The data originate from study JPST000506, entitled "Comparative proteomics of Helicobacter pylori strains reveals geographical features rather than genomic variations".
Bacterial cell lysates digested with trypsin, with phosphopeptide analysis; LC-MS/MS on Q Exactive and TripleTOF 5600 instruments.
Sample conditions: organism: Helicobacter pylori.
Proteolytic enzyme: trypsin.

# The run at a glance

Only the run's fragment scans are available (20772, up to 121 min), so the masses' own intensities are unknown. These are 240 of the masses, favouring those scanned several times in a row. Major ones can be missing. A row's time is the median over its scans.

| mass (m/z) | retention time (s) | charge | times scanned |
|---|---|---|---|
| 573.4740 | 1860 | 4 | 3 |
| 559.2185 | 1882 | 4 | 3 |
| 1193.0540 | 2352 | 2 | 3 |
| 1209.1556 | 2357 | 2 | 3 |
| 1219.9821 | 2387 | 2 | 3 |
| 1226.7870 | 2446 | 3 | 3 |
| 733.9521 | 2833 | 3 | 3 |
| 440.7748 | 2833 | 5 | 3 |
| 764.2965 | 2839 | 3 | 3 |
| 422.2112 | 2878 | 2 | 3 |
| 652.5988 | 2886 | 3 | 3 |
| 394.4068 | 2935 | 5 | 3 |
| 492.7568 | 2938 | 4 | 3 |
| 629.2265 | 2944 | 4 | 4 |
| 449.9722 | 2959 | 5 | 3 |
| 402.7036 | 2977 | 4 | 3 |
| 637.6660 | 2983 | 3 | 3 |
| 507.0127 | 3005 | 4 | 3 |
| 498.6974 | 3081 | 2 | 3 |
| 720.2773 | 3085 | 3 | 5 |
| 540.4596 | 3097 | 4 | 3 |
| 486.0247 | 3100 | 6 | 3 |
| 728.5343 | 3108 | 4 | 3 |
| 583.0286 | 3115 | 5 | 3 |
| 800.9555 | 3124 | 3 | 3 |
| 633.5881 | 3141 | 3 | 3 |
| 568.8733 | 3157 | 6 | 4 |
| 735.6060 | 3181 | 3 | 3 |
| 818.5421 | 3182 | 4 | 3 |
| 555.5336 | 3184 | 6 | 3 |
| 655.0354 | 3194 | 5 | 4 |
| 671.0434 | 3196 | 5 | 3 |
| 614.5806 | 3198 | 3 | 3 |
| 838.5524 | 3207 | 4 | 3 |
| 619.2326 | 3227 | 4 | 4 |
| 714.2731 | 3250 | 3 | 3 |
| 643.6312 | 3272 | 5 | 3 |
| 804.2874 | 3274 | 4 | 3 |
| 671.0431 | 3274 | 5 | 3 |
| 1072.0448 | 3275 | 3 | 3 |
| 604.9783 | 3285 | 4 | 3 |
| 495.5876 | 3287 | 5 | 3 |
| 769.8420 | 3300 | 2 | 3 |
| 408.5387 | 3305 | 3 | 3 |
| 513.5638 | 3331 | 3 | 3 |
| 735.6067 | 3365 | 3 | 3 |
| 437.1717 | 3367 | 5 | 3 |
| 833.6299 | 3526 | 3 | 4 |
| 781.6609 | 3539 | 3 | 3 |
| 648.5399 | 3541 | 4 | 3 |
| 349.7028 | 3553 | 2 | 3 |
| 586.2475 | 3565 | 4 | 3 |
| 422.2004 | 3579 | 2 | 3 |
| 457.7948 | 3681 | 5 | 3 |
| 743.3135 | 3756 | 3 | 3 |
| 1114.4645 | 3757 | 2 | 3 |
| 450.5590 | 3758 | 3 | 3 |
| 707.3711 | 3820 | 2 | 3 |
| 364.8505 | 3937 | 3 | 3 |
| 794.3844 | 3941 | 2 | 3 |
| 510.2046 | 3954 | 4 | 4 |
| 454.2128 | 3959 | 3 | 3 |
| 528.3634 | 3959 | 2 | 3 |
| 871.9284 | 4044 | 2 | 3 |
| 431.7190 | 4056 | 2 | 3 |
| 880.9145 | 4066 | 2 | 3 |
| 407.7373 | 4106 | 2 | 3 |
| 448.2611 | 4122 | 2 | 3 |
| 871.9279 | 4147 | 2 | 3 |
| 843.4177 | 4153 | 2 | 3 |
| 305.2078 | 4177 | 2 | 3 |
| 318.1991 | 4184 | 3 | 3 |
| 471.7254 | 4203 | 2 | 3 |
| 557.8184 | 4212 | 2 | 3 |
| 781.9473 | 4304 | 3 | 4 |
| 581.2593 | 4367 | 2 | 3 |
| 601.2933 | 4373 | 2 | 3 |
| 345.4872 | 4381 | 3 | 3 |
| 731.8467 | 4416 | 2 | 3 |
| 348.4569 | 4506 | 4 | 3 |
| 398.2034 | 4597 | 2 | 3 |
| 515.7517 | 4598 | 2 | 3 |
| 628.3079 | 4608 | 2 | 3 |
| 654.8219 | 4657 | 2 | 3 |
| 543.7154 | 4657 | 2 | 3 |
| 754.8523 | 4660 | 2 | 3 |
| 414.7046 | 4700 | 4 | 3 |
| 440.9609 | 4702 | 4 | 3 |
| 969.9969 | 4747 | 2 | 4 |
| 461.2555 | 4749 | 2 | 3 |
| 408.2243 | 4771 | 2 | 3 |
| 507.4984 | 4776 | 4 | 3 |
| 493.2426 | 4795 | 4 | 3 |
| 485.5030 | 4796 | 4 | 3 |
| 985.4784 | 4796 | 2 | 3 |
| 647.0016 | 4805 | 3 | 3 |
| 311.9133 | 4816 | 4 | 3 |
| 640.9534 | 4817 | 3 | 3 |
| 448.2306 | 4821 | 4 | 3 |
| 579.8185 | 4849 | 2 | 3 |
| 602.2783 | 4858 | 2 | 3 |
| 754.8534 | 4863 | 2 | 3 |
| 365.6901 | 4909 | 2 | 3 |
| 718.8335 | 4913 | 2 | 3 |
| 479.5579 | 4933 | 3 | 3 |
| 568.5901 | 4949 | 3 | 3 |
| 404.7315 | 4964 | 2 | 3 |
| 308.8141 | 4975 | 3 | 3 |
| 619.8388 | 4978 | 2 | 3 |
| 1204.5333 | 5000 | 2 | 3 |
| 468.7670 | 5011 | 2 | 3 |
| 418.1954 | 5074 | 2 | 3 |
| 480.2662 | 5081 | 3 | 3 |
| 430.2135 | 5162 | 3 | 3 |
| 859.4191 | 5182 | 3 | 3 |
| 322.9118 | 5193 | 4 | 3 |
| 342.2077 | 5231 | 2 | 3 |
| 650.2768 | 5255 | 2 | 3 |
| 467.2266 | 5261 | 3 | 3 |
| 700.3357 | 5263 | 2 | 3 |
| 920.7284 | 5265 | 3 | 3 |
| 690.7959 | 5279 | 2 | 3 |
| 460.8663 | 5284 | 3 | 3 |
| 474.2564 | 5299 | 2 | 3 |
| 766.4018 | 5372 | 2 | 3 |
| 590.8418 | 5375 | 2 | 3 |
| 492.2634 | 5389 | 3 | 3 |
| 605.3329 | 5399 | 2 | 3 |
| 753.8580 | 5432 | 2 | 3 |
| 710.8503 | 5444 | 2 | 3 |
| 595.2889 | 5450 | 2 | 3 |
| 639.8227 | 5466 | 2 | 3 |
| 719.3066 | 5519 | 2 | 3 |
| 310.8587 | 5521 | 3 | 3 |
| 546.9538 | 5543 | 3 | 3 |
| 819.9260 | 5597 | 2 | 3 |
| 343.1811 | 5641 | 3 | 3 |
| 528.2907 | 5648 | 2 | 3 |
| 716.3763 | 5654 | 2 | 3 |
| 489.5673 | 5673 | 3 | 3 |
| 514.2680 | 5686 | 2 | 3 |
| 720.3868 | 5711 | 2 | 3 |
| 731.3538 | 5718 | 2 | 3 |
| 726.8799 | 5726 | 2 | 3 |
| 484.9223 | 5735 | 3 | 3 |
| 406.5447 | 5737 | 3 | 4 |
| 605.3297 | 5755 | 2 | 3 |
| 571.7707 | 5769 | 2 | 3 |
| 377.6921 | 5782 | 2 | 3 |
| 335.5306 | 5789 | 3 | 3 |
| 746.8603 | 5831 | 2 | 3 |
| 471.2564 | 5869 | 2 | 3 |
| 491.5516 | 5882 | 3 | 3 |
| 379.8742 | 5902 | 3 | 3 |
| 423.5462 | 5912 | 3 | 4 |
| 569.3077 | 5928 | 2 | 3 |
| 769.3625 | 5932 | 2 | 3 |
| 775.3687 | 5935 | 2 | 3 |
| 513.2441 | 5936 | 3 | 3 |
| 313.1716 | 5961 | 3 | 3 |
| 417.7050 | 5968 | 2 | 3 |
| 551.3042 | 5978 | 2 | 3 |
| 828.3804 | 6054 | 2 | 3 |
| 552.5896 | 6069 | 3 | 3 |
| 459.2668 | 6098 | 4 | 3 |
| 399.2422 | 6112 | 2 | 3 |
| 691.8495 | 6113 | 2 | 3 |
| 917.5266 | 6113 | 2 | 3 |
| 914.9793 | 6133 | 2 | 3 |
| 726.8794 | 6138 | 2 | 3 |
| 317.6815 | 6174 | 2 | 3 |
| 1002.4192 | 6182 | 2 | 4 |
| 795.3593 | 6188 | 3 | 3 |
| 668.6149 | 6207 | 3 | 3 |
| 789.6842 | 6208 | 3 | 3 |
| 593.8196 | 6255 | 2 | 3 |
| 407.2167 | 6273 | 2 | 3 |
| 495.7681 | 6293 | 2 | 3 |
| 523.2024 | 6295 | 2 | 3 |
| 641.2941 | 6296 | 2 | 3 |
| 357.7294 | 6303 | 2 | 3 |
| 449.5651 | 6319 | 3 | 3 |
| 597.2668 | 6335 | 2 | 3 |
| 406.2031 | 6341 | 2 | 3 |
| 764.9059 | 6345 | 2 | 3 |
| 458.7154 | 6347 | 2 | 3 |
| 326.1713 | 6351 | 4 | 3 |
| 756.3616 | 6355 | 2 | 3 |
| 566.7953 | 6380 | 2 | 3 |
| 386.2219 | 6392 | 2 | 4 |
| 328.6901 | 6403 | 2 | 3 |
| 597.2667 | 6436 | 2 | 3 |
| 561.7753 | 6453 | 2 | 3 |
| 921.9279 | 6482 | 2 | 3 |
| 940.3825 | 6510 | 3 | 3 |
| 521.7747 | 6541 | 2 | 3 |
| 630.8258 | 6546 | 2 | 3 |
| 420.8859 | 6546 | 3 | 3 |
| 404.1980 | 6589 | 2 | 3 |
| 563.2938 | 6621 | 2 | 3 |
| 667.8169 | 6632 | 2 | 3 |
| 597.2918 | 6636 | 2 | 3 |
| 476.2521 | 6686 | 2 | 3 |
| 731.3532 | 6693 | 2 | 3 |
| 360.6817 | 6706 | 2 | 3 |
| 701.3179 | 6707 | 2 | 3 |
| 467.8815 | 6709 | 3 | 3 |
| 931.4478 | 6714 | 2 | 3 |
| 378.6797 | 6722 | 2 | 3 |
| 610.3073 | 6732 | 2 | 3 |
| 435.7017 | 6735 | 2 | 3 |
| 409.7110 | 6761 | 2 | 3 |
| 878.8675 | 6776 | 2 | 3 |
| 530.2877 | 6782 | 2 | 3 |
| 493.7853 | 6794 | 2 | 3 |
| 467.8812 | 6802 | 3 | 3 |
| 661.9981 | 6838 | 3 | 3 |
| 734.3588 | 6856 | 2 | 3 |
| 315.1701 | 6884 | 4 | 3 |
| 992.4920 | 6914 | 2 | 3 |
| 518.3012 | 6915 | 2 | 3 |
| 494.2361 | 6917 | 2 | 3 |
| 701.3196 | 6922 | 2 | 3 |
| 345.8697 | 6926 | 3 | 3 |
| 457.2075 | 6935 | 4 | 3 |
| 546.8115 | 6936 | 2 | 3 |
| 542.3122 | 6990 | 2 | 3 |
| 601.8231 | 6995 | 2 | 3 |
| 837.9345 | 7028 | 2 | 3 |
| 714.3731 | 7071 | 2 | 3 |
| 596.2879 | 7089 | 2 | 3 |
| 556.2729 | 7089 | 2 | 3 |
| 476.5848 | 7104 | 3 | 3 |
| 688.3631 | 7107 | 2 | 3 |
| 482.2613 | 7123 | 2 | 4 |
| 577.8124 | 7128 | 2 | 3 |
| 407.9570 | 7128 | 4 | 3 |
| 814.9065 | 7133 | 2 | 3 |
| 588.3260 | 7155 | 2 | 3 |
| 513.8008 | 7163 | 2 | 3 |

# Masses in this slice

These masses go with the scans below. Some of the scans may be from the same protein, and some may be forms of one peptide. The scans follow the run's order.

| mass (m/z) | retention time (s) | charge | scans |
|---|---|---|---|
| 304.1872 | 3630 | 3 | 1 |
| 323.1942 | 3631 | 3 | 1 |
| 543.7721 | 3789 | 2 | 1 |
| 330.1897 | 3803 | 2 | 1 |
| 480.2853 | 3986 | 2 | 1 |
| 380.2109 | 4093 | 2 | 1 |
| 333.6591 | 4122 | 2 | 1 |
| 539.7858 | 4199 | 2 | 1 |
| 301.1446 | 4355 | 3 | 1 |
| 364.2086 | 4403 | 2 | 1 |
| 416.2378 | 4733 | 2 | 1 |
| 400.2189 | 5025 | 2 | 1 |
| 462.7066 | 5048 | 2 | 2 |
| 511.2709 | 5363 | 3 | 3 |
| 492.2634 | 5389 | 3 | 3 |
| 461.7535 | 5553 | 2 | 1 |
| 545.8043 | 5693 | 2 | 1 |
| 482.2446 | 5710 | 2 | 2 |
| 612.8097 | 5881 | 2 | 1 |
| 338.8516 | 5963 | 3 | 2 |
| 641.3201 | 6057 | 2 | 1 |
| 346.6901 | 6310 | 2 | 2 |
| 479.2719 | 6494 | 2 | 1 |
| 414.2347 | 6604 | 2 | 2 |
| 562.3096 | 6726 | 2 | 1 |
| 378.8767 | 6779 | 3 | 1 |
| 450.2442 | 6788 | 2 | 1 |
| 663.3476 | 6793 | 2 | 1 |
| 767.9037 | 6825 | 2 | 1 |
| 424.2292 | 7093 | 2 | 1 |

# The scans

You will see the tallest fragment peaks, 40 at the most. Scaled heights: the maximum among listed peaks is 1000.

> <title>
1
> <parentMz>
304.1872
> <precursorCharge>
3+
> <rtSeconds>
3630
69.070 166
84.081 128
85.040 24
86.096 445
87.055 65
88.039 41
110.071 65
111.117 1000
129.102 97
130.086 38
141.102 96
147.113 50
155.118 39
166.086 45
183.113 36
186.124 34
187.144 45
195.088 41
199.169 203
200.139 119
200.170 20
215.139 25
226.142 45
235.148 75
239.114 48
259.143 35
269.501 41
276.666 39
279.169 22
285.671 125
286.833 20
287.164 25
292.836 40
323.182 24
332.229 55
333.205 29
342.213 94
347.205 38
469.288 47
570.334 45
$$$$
Fragment ions: 147.113 y1+, 332.229 y3+, 469.288 y4+, 235.148 y4++, 570.334 y5+, 285.671 y5++, 342.213 y6++, 129.102 y1-H2O+, 130.086 y1-NH3+, 276.666 y5-H2O++, 333.205 y6-H2O++, 87.055 a1+, 200.139 a2+, 323.182 internal-HGK, 84.081 K-NH3 immonium, 86.096 L/I immonium, 110.071 H immonium
Ranked matches:
  NILTHGKK - confident, 99%

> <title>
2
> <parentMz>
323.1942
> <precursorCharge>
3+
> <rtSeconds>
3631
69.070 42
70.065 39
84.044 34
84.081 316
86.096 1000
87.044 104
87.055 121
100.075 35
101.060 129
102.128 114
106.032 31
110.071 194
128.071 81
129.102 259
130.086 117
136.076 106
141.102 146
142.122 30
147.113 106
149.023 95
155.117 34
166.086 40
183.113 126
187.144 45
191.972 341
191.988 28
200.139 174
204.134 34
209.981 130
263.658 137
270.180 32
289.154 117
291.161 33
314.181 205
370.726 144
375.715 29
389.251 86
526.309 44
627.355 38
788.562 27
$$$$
Compared with scan 1, the neutral mass is about 57.02 Da heavier. The peaks in common include that scan's y1+. Moved by the same mass, divided by the ion's charge: scan 1's y3+ to 389.251, y4+ to 526.309, y4++ to 263.658, y5+ to 627.355, y5++ to 314.181.
Fragment ions: 147.113 y1+, 389.251 y3+, 526.309 y4+, 263.658 y4++, 627.355 y5+, 314.181 y5++, 370.726 y6++, 129.102 y1-H2O+, 130.086 y1-NH3+, 87.055 a1+, 200.139 a2+, 84.081 K-NH3 immonium, 86.096 L/I immonium, 110.071 H immonium
Ranked matches:
  NILTHGK(cam)K - leaning, 70%

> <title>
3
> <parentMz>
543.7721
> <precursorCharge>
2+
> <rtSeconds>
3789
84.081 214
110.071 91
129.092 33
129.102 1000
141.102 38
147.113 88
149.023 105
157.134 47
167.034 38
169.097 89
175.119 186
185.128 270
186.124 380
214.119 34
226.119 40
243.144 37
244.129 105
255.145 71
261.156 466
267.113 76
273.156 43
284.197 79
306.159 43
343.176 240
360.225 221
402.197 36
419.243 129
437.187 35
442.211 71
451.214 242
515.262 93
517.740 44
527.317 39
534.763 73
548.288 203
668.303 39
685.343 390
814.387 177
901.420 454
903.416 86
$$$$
Fragment ions: 175.119 y1+, 306.159 y2+, 419.243 y3+, 548.288 y4+, 685.343 y5+, 343.176 y5++, 814.387 y6+, 901.420 y7+, 451.214 y7++, 515.262 y8++, 186.124 b2+, 273.156 b3+, 402.197 b4+, 668.303 b6+, 442.211 y7-H2O++, 169.097 b2-NH3+, 255.145 b3-H2O+, 534.763 p-H2O++, 84.081 K-NH3 immonium, 110.071 H immonium
Ranked matches:
  GKSEHEIMR - confident, 99%

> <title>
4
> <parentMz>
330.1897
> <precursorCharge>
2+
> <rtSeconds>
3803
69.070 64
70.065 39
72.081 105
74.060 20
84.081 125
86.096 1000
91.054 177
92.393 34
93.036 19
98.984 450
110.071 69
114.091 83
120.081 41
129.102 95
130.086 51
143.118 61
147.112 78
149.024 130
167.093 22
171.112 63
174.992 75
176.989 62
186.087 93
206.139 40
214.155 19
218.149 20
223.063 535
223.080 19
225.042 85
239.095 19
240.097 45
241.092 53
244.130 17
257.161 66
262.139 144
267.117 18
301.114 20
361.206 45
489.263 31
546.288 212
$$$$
Fragment ions: 147.112 y1+, 262.139 y2+, 361.206 y3+, 489.263 y5+, 546.288 y6+, 171.112 b2+, 129.102 y1-H2O+, 130.086 y1-NH3+, 244.130 y2-H2O+, 143.118 a2+, 186.087 internal-GGA, 72.081 V immonium, 84.081 K-NH3 immonium, 86.096 L/I immonium
Ranked matches:
  IGGAVDK - confident, 98%

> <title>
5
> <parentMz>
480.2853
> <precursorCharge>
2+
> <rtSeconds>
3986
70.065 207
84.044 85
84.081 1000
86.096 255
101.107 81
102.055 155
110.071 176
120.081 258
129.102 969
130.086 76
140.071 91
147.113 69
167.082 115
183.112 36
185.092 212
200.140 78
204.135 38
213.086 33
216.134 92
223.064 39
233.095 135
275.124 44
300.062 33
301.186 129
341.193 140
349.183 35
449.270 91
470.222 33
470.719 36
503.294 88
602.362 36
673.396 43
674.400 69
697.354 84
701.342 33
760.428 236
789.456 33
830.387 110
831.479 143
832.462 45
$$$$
Fragment ions: 503.294 y4+, 602.362 y5+, 673.396 y6+, 760.428 y7+, 831.479 y8+, 200.140 b2+, 183.112 b2-NH3+, 101.107 a1+, 84.081 K-NH3 immonium, 86.096 L/I immonium
Ranked matches:
  KASAVITNR - confident, 99%

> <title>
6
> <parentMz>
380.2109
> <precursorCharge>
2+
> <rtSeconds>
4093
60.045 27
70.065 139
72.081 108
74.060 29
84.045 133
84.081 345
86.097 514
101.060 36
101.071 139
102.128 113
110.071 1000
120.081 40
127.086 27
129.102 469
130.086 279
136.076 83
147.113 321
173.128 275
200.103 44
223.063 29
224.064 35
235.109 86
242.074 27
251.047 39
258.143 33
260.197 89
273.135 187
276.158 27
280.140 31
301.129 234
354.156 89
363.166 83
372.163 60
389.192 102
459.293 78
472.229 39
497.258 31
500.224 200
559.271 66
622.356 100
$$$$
Fragment ions: 147.113 y1+, 260.197 y2+, 459.293 y5+, 301.129 b2+, 372.163 b3+, 500.224 b5+, 129.102 y1-H2O+, 130.086 y1-NH3+, 354.156 b3-H2O+, 273.135 a2+, 472.229 a5+, 200.103 internal-AGA, 84.081 K-NH3 immonium, 86.097 L/I immonium
Ranked matches:
  (cam)-WGAGALK - tentative, 40%

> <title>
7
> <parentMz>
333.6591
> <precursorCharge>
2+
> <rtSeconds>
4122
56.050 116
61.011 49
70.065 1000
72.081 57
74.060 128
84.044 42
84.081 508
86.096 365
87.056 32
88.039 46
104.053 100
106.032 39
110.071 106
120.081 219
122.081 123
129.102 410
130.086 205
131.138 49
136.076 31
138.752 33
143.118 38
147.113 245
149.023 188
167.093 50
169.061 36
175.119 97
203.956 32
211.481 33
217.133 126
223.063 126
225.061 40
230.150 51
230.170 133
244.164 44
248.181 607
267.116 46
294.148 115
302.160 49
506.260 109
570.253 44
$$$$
Fragment ions: none
Ranked matches: unidentified

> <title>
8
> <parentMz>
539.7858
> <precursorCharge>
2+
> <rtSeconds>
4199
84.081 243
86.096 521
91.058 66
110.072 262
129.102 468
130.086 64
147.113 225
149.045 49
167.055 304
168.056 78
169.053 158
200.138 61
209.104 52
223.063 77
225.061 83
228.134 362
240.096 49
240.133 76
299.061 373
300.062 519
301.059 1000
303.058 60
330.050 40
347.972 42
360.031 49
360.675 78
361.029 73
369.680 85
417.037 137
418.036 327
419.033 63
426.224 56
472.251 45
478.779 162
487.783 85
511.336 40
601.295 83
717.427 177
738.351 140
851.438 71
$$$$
Fragment ions: 147.113 y1+, 472.251 y4+, 601.295 y5+, 738.351 y6+, 369.680 y6++, 851.438 y7+, 426.224 y7++, 228.134 b2+, 129.102 y1-H2O+, 130.086 y1-NH3+, 360.675 y6-H2O++, 200.138 a2+, 84.081 K-NH3 immonium, 86.096 L/I immonium, 110.072 H immonium
Ranked matches:
  INLHETSHK - confident, 99%

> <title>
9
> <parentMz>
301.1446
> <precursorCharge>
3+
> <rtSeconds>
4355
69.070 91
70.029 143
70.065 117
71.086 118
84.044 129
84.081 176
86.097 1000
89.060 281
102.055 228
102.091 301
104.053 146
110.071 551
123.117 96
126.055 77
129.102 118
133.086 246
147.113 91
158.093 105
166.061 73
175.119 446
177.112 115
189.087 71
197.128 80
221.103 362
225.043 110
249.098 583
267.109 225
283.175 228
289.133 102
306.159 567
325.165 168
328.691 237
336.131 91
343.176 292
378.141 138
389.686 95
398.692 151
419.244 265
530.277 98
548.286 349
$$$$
Relative to scan 3, the neutral mass is about 185.12 Da lighter. Recurring here: that scan's y1+, y2+, y3+, y4+ and y5++.
Fragment ions: 175.119 y1+, 306.159 y2+, 419.244 y3+, 548.286 y4+, 343.176 y5++, 158.093 y1-NH3+, 289.133 y2-NH3+, 530.277 y4-H2O+, 398.692 y6-H2O++, 336.131 b3-H2O+, 189.087 a2+, 249.098 internal-EH-H2O, 267.109 internal-EH, 84.044 E-H2O immonium, 86.097 L/I immonium, 102.055 E immonium, 104.053 M immonium, 110.071 H immonium
Ranked matches:
  SEHEIMR - confident, 99%

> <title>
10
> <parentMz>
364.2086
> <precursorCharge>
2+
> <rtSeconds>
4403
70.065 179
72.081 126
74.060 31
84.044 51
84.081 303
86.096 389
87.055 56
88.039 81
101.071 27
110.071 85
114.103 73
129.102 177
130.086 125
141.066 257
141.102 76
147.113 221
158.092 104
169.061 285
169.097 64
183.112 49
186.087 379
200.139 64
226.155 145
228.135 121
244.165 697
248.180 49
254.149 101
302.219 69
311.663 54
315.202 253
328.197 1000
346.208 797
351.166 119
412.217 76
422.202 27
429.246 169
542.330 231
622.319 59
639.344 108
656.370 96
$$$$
Fragment ions: 147.113 y1+, 244.165 y2+, 315.202 y3+, 429.246 y4+, 542.330 y5+, 656.370 y6+, 186.087 b2+, 129.102 y1-H2O+, 130.086 y1-NH3+, 226.155 y2-H2O+, 412.217 y4-NH3+, 639.344 y6-NH3+, 169.061 b2-NH3+, 158.092 a2+, 141.102 internal-AP-CO, 169.097 internal-AP, 200.139 internal-NL-CO, 228.135 internal-NL, 70.065 P immonium, 84.081 K-NH3 immonium, 86.096 L/I immonium, 87.055 N immonium
Ranked matches:
  ANLNAPK - confident, 99%

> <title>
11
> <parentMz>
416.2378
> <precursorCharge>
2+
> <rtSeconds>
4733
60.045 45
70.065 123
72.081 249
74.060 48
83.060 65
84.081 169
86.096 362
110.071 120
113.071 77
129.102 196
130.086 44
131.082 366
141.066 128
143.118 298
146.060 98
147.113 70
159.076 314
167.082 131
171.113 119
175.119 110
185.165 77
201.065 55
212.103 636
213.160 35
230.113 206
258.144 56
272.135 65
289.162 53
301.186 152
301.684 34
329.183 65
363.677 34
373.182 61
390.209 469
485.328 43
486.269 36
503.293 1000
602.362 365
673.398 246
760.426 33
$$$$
Compared with scan 5, the neutral mass is about 128.10 Da lighter. The peaks in common include that scan's y4+, y5+, y6+ and y7+.
Fragment ions: 175.119 y1+, 289.162 y2+, 390.209 y3+, 503.293 y4+, 602.362 y5+, 301.684 y5++, 673.398 y6+, 760.426 y7+, 159.076 b2+, 230.113 b3+, 329.183 b4+, 272.135 y2-NH3+, 373.182 y3-NH3+, 486.269 y4-NH3+, 141.066 b2-H2O+, 212.103 b3-H2O+, 131.082 a2+, 301.186 a4+, 143.118 internal-AV-CO, 171.113 internal-AV, 185.165 internal-VI-CO, 213.160 internal-VI, 258.144 internal-SAV, 60.045 S immonium, 72.081 V immonium, 74.060 T immonium, 86.096 L/I immonium
Ranked matches:
  ASAVITNR - confident, 99%

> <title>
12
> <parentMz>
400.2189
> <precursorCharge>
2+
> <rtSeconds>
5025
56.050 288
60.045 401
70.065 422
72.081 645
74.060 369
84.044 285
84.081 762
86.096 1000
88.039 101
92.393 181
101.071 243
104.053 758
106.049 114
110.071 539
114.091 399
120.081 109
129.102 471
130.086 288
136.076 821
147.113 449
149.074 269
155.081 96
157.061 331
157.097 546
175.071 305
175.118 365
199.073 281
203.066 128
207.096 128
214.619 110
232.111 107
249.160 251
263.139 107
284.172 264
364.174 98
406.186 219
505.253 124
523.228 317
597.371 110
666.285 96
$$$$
Fragment ions: none
Ranked matches: unidentified

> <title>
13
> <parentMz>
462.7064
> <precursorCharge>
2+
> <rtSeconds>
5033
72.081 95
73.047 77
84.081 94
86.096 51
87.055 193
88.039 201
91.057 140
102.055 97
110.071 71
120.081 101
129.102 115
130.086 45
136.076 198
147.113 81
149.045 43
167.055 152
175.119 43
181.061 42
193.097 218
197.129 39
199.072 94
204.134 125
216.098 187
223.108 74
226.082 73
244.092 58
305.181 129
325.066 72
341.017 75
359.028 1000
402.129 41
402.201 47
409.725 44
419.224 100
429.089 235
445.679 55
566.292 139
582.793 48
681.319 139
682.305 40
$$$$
Fragment ions: 147.113 y1+, 204.134 y2+, 305.181 y3+, 419.224 y4+, 566.292 y5+, 681.319 y6+, 244.092 b2+, 129.102 y1-H2O+, 130.086 y1-NH3+, 402.201 y4-NH3+, 226.082 b2-H2O+, 87.055 a1+, 216.098 a2+, 84.081 K-NH3 immonium, 88.039 D immonium, 102.055 E immonium, 120.081 F immonium
Ranked matches:
  NEDFNTGK - confident, 99%

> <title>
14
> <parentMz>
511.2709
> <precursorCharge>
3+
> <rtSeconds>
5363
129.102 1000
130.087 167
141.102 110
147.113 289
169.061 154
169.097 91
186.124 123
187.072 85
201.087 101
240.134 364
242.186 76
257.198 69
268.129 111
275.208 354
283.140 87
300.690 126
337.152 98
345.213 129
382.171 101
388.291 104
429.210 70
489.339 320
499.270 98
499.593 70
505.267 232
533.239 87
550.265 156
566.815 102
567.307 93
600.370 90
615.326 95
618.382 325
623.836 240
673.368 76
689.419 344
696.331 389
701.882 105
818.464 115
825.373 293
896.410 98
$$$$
Fragment ions: 147.113 y1+, 275.208 y2+, 388.291 y3+, 489.339 y4+, 618.382 y5+, 689.419 y6+, 345.213 y6++, 818.464 y7+, 566.815 y9++, 623.836 y10++, 673.368 y11++, 701.882 y12++, 187.072 b2+, 129.102 y1-H2O+, 130.087 y1-NH3+, 257.198 y2-H2O+, 600.370 y5-H2O+, 300.690 y5-H2O++, 615.326 y10-NH3++, 169.061 b2-H2O+, 268.129 b3-H2O+, 382.171 b4-H2O+, 696.331 b6-H2O+, 825.373 b7-H2O+, 896.410 b8-H2O+, 505.267 p-H2O+++, 201.087 internal-EA, 242.186 internal-IK, 429.210 internal-NK(cam)E
Ranked matches:
  EGVNK(cam)EEAETIKK - tentative, 45%
  EGVNKE(cam)EAETIKK - doubtful, 25%
The doubt is over which residue is modified.

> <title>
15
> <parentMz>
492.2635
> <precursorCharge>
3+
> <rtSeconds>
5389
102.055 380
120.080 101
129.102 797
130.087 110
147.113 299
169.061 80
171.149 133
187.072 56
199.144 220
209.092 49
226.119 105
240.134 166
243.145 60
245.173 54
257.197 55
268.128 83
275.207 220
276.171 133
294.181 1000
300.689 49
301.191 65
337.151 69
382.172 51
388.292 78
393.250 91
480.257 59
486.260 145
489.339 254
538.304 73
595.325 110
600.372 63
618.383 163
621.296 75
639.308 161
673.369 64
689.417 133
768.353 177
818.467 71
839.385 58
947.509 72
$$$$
Fragment ions: 147.113 y1+, 275.207 y2+, 388.292 y3+, 489.339 y4+, 245.173 y4++, 618.383 y5+, 689.417 y6+, 818.467 y7+, 947.509 y8+, 538.304 y9++, 595.325 y10++, 673.369 y12++, 187.072 b2+, 129.102 y1-H2O+, 130.087 y1-NH3+, 257.197 y2-H2O+, 600.372 y5-H2O+, 300.689 y5-H2O++, 169.061 b2-H2O+, 268.128 b3-H2O+, 382.172 b4-H2O+, 639.308 b6-H2O+, 768.353 b7-H2O+, 839.385 b8-H2O+, 102.055 a1+, 486.260 p-H2O+++, 243.145 internal-NK
Ranked matches:
  EGVNKEEAETIKK - confident, 99%

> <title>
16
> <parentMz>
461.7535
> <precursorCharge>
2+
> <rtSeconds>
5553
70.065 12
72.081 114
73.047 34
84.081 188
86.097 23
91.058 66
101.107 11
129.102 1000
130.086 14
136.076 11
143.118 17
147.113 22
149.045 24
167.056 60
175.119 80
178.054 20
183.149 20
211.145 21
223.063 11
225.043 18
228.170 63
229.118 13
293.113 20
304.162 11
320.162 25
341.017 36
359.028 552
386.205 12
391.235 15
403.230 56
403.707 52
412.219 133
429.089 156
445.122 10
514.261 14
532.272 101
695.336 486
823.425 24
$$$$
Fragment ions: 175.119 y1+, 304.162 y2+, 403.230 y3+, 532.272 y4+, 695.336 y5+, 823.425 y6+, 412.219 y6++, 228.170 b2+, 391.235 b3+, 386.205 y3-NH3+, 514.261 y4-H2O+, 403.707 y6-NH3++, 211.145 b2-NH3+, 72.081 V immonium, 84.081 K-NH3 immonium, 101.107 K immonium, 136.076 Y immonium
Ranked matches:
  VKYEVER - confident, 99%

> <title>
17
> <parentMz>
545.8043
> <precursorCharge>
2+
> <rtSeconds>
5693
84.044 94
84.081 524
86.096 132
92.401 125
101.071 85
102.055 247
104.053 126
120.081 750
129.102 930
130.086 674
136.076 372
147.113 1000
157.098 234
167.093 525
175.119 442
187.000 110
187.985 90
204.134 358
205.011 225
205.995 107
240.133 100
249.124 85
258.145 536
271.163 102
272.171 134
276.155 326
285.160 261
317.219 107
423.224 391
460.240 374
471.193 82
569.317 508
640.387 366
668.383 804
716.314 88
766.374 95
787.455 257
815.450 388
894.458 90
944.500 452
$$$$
Fragment ions: 147.113 y1+, 276.155 y2+, 423.224 y3+, 569.317 b5+, 285.160 b5++, 668.383 b6+, 815.450 b7+, 944.500 b8+, 129.102 y1-H2O+, 130.086 y1-NH3+, 258.145 y2-H2O+, 640.387 a6+, 787.455 a7+, 84.044 E-H2O immonium, 84.081 K-NH3 immonium, 101.071 Q immonium, 102.055 E immonium, 120.081 F immonium
Ranked matches:
  VRQNAVFEK - confident, 98%

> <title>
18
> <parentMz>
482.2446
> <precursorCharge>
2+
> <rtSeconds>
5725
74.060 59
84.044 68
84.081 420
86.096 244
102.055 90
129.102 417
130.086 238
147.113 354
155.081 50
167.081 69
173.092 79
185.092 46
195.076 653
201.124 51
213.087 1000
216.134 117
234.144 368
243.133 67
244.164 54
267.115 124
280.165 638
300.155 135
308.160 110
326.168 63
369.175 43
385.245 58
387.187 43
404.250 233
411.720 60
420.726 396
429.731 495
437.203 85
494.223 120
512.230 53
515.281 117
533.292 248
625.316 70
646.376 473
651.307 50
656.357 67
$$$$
Fragment ions: none
Ranked matches: no confident match

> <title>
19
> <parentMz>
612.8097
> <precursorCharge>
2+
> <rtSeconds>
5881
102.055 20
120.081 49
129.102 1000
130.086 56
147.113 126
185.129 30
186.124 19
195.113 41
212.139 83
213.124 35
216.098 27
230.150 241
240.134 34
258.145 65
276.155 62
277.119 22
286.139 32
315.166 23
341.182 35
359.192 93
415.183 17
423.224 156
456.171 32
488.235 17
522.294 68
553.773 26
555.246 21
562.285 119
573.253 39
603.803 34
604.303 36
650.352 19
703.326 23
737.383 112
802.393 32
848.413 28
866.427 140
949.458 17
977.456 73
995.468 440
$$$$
Fragment ions: 147.113 y1+, 276.155 y2+, 423.224 y3+, 522.294 y4+, 650.352 y5+, 737.383 y6+, 866.427 y7+, 995.468 y8+, 562.285 y9++, 230.150 b2+, 359.192 b3+, 488.235 b4+, 703.326 b6+, 802.393 b7+, 949.458 b8+, 129.102 y1-H2O+, 130.086 y1-NH3+, 258.145 y2-H2O+, 848.413 y7-H2O+, 977.456 y8-H2O+, 553.773 y9-NH3++, 212.139 b2-H2O+, 213.124 b2-NH3+, 341.182 b3-H2O+, 603.803 p-H2O++, 216.098 internal-SQ, 277.119 internal-FE, 315.166 internal-SQV, 102.055 E immonium, 120.081 F immonium, 604.303 p-H2O++ 13C
Ranked matches:
  TKEESQVFEK - confident, 99%

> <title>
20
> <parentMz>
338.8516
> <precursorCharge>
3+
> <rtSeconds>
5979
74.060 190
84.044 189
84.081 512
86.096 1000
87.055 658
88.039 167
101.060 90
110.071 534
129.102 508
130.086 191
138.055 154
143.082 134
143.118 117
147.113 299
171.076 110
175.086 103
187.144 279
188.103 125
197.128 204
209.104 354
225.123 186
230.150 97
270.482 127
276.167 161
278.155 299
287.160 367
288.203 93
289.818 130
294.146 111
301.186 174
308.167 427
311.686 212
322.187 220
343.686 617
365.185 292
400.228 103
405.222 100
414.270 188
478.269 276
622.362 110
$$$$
Fragment ions: 147.113 y1+, 74.060 y1++, 294.146 y2+, 365.185 y3+, 478.269 y4+, 308.167 y5++, 343.686 y6++, 400.228 y7++, 129.102 y1-H2O+, 130.086 y1-NH3+, 230.150 y2-CH4SO+, 414.270 y4-CH4SO+, 276.167 y5-CH4SO++, 622.362 y6-CH4SO+, 311.686 y6-CH4SO++, 87.055 a1+, 188.103 a2+, 301.186 a3+, 209.104 internal-AH, 322.187 internal-LAH, 84.081 K-NH3 immonium, 86.096 L/I immonium, 110.071 H immonium
Ranked matches:
  NTLAHIAM(ox)K - confident, 99%

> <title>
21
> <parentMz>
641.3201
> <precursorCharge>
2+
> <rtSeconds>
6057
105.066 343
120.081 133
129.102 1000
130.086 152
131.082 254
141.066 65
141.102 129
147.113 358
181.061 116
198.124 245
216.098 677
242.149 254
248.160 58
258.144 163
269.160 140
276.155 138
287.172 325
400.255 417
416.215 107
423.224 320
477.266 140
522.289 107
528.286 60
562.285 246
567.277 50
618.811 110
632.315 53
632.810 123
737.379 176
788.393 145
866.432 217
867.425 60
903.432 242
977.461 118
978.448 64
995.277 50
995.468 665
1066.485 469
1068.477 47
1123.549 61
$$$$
Compared with scan 19, this peptide measures about 57.02 Da heavier. Shared peaks include scan 19's y1+, y2+, y3+, y4+, y6+, y7+, y8+ and y9++. Shifted by that mass: scan 19's b2+ to 287.172, b3+ to 416.215.
Fragment ions: 147.113 y1+, 276.155 y2+, 423.224 y3+, 522.289 y4+, 737.379 y6+, 866.432 y7+, 995.468 y8+, 562.285 y9++, 287.172 b2+, 416.215 b3+, 129.102 y1-H2O+, 130.086 y1-NH3+, 258.144 y2-H2O+, 977.461 y8-H2O+, 978.448 y8-NH3+, 269.160 b2-H2O+, 131.082 a1+, 632.315 p-H2O++, 632.810 p-NH3++, 216.098 internal-SQ, 120.081 F immonium
Ranked matches:
  (cam)-TKEESQVFEK - fairly confident, 90%

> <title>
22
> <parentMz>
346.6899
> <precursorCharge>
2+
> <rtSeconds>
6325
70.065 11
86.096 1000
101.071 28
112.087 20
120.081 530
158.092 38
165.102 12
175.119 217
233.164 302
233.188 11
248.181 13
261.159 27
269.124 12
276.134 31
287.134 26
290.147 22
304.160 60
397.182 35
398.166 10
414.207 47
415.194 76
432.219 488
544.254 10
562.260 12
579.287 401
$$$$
Fragment ions: none
Ranked matches: unidentified

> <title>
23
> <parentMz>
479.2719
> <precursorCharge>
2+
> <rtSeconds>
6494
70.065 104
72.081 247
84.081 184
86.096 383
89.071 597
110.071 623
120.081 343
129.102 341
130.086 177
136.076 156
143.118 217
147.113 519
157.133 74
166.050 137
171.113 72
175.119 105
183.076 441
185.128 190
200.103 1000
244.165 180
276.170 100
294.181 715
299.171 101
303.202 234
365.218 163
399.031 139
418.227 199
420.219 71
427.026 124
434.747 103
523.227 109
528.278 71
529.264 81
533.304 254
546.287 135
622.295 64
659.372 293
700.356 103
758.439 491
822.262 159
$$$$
Fragment ions: 147.113 y1+, 303.202 y3+, 418.227 y4+, 546.287 y5+, 659.372 y6+, 758.439 y7+, 200.103 b2+, 299.171 b3+, 129.102 y1-H2O+, 130.086 y1-NH3+, 528.278 y5-H2O+, 529.264 y5-NH3+, 434.747 y8-H2O++, 183.076 b2-NH3+, 72.081 V immonium, 84.081 K-NH3 immonium, 86.096 L/I immonium
Ranked matches:
  AQVIQDGVK - confident, 99%

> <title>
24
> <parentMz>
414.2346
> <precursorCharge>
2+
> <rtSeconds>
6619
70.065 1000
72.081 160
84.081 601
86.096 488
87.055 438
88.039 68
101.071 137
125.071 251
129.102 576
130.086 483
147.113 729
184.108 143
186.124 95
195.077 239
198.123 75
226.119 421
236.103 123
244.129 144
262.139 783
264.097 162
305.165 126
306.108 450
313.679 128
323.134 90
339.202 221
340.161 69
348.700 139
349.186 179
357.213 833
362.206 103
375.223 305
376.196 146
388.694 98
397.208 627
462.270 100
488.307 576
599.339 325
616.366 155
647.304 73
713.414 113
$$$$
Fragment ions: 147.113 y1+, 262.139 y2+, 375.223 y3+, 488.307 y4+, 616.366 y5+, 713.414 y6+, 357.213 y6++, 340.161 b3+, 129.102 y1-H2O+, 130.086 y1-NH3+, 244.129 y2-H2O+, 599.339 y5-NH3+, 348.700 y6-NH3++, 195.077 b2-NH3+, 323.134 b3-NH3+, 87.055 a1+, 184.108 a2+, 198.123 internal-PQ-CO, 226.119 internal-PQ, 339.202 internal-PQL, 70.065 P immonium, 84.081 K-NH3 immonium, 86.096 L/I immonium, 88.039 D immonium, 101.071 Q immonium
Ranked matches:
  NPQLIDK - confident, 99%

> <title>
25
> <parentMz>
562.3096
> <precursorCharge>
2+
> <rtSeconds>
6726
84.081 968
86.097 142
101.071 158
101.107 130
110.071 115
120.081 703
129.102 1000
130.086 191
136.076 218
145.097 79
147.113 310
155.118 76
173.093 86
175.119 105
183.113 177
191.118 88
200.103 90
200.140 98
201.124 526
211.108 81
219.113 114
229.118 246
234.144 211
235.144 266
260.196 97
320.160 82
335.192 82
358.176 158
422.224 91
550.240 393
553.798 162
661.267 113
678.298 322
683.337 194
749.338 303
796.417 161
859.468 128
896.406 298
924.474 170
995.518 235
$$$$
Fragment ions: 147.113 y1+, 234.144 y2+, 335.192 y3+, 422.224 y4+, 683.337 y6+, 796.417 y7+, 924.474 y8+, 995.518 y9+, 200.140 b2+, 129.102 y1-H2O+, 130.086 y1-NH3+, 183.113 b2-NH3+, 101.107 a1+, 553.798 p-NH3++, 84.081 K-NH3 immonium, 86.097 L/I immonium, 101.071 Q immonium, 120.081 F immonium
Ranked matches:
  KAQINFSTSK - confident, 99%

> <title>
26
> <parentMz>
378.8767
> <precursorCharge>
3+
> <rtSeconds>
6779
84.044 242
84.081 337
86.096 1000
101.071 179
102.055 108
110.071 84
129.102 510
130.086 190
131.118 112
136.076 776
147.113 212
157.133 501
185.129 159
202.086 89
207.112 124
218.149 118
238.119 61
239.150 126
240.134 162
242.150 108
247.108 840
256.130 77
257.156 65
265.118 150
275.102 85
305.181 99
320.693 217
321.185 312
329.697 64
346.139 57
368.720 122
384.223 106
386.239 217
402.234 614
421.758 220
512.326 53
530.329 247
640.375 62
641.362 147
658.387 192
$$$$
Fragment ions: 147.113 y1+, 218.149 y2+, 305.181 y3+, 402.234 y4+, 530.329 y5+, 658.387 y6+, 329.697 y6++, 386.239 y7++, 421.758 y8++, 129.102 y1-H2O+, 130.086 y1-NH3+, 384.223 y4-H2O+, 257.156 y5-NH3++, 640.375 y6-H2O+, 641.362 y6-NH3+, 320.693 y6-H2O++, 321.185 y6-NH3++, 275.102 b2-H2O+, 346.139 b3-H2O+, 102.055 a1+, 265.118 a2+, 157.133 internal-AL-CO, 185.129 internal-AL, 238.119 internal-PSA-H2O, 242.150 internal-LQ, 256.130 internal-PSA, 84.044 E-H2O immonium, 84.081 K-NH3 immonium, 86.096 L/I immonium, 101.071 Q immonium, 136.076 Y immonium
Ranked matches:
  EYALQKPSAK - confident, 99%

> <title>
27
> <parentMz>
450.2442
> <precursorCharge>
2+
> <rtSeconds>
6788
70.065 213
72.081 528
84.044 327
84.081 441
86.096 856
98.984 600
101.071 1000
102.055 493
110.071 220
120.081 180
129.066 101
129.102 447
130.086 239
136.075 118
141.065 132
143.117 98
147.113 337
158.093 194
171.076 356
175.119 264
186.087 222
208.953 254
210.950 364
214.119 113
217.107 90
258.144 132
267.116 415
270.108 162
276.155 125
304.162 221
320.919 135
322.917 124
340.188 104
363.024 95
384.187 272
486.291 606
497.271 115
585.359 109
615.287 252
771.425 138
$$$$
Fragment ions: 147.113 y1+, 276.155 y2+, 486.291 y4+, 585.359 y5+, 771.425 y7+, 129.066 b1+, 186.087 b2+, 129.102 y1-H2O+, 130.086 y1-NH3+, 258.144 y2-H2O+, 101.071 a1+, 158.093 a2+, 340.188 internal-PLE, 70.065 P immonium, 72.081 V immonium, 84.044 E-H2O immonium, 84.081 K-NH3 immonium, 86.096 L/I immonium, 102.055 E immonium
Ranked matches:
  (cam)-AGEVPLEK - leaning, 80%

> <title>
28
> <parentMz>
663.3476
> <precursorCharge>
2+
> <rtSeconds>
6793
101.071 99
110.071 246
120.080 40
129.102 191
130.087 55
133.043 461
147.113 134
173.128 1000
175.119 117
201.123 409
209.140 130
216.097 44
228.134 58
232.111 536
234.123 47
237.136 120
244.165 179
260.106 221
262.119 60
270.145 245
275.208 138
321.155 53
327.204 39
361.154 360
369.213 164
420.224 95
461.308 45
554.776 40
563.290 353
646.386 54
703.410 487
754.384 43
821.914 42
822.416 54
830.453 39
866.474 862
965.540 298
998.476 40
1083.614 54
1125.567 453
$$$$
Fragment ions: 147.113 y1+, 275.208 y2+, 461.308 y4+, 646.386 y6+, 703.410 y7+, 866.474 y8+, 965.540 y9+, 1125.567 y10+, 563.290 y10++, 201.123 b2+, 361.154 b3+, 129.102 y1-H2O+, 130.087 y1-NH3+, 554.776 y10-NH3++, 173.128 a2+, 216.097 internal-QS, 232.111 internal-VC(cam)-CO, 260.106 internal-VC(cam), 101.071 Q immonium, 133.043 C(cam) immonium
Ranked matches:
  TVC(cam)VYGGQSVKK - confident, 99%

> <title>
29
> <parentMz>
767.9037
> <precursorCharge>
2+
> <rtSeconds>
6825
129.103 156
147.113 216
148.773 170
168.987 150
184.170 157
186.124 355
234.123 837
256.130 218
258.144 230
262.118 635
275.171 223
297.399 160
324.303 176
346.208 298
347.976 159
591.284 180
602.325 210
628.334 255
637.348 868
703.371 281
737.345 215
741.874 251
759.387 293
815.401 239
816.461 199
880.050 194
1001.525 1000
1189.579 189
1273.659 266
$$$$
Fragment ions: 147.113 y1+, 275.171 y2+, 346.208 y3+, 602.325 y5+, 703.371 y6+, 816.461 y7+, 1001.525 y9+, 637.348 y11++, 262.118 b2+, 591.284 b5+, 1189.579 b10+, 129.103 y1-H2O+, 258.144 y2-NH3+, 628.334 y11-H2O++, 815.401 b7-NH3+, 234.123 a2+, 759.387 p-NH3++
Ranked matches:
  NFSK(cam)GQLTQQAQK - leaning, 70%

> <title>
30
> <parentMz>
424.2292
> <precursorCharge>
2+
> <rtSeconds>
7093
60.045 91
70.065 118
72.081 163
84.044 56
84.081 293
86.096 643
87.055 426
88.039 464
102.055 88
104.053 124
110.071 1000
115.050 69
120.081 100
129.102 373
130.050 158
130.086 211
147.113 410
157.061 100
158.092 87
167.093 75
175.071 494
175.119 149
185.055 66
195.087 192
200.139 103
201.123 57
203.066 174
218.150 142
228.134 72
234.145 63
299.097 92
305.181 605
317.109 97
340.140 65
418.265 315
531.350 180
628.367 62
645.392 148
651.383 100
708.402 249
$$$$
Fragment ions: 147.113 y1+, 218.150 y2+, 305.181 y3+, 418.265 y4+, 531.350 y5+, 645.392 y6+, 203.066 b2+, 317.109 b3+, 129.102 y1-H2O+, 130.086 y1-NH3+, 200.139 y2-H2O+, 201.123 y2-NH3+, 628.367 y6-NH3+, 185.055 b2-H2O+, 299.097 b3-H2O+, 88.039 a1+, 175.071 a2+, 228.134 internal-NL, 60.045 S immonium, 84.081 K-NH3 immonium, 86.096 L/I immonium, 87.055 N immonium
Ranked matches:
  DSNLISAK - confident, 99%

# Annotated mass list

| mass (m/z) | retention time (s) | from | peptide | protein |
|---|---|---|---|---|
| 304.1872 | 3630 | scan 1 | NILTHGKK | Cytochrome c oxidase subunit III (A0AB73QH60) |
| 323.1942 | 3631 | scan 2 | NILTHGK(cam)K (uncertain) | Cytochrome c oxidase subunit III (A0AB73QH60), if the peptide is right |
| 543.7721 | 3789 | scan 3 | GKSEHEIMR | gdhA |
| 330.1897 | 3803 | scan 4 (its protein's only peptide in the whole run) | IGGAVDK | Efflux transporter periplasmic adaptor subunit (A0A2A6T680) (rests on one peptide) |
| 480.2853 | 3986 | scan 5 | KASAVITNR | ppsA |
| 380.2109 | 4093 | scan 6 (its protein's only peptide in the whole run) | (cam)-WGAGALK (only a guess) | Site-specific DNA-methyltransferase (A0AAE7APW4), if the peptide is right (rests on one peptide) |
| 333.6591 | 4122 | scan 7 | not assigned | - |
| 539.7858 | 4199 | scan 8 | INLHETSHK | Flagellar biosynthesis protein FlgM (A0A2T6PSN7) |
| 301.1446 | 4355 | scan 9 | SEHEIMR | gdhA |
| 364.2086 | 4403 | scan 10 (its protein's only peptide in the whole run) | ANLNAPK | rpmI (rests on one peptide) |
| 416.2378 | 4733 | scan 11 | ASAVITNR | ppsA |
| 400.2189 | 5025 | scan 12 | not assigned | - |
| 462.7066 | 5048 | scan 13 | NEDFNTGK | cagA |
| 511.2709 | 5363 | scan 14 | EGVNK(cam)EEAETIKK (only a guess) | rplL, if the peptide is right |
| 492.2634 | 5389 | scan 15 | EGVNKEEAETIKK | rplL |
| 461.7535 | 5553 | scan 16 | VKYEVER | Band 7 domain-containing protein (A0A024C3S1) |
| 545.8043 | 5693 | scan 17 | VRQNAVFEK | DNA repair protein RecN (A0A7K1NZC0) |
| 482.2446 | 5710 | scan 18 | not assigned | - |
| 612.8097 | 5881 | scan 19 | TKEESQVFEK | a variant or close relative of ppsA |
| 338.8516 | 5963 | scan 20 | NTLAHIAM(ox)K | rplJ |
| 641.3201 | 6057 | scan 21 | (cam)-TKEESQVFEK | a variant or close relative of ppsA |
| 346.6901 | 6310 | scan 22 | not assigned | - |
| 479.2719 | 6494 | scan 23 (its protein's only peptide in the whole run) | AQVIQDGVK | Thioesterase (A0A2A6YNU9) (rests on one peptide) |
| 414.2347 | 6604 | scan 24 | NPQLIDK | Cytochrome c oxidase subunit III (A0AB73QH60) |
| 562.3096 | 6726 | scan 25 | KAQINFSTSK | cadA |
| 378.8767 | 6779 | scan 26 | EYALQKPSAK | a variant or close relative of gdhA |
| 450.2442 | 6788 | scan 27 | (cam)-AGEVPLEK (uncertain) | a variant or close relative of metG, if the peptide is right |
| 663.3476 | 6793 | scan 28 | TVC(cam)VYGGQSVKK | rhpA |
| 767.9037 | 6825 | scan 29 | NFSK(cam)GQLTQQAQK (uncertain) | cagA, if the peptide is right |
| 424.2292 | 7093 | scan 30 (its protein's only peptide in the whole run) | DSNLISAK | ABC transporter (A0ABD4B6S5) (rests on one peptide) |

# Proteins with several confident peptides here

- Scans 1 and 24: 2 peptides of Cytochrome c oxidase subunit III (BB451_02585, A0AB73QH60). These scans cover residues 203-209 and 251-258 of its 292 residues. Scan 2 may belong here too.
- Scans 3, 9 and 26: 3 peptides of NADP-specific glutamate dehydrogenase (gdhA, P55990) or of its close relatives.
- Scans 5, 11, 19 and 21: 3 peptides of Phosphoenolpyruvate synthase (ppsA, P56070) or of its close relatives.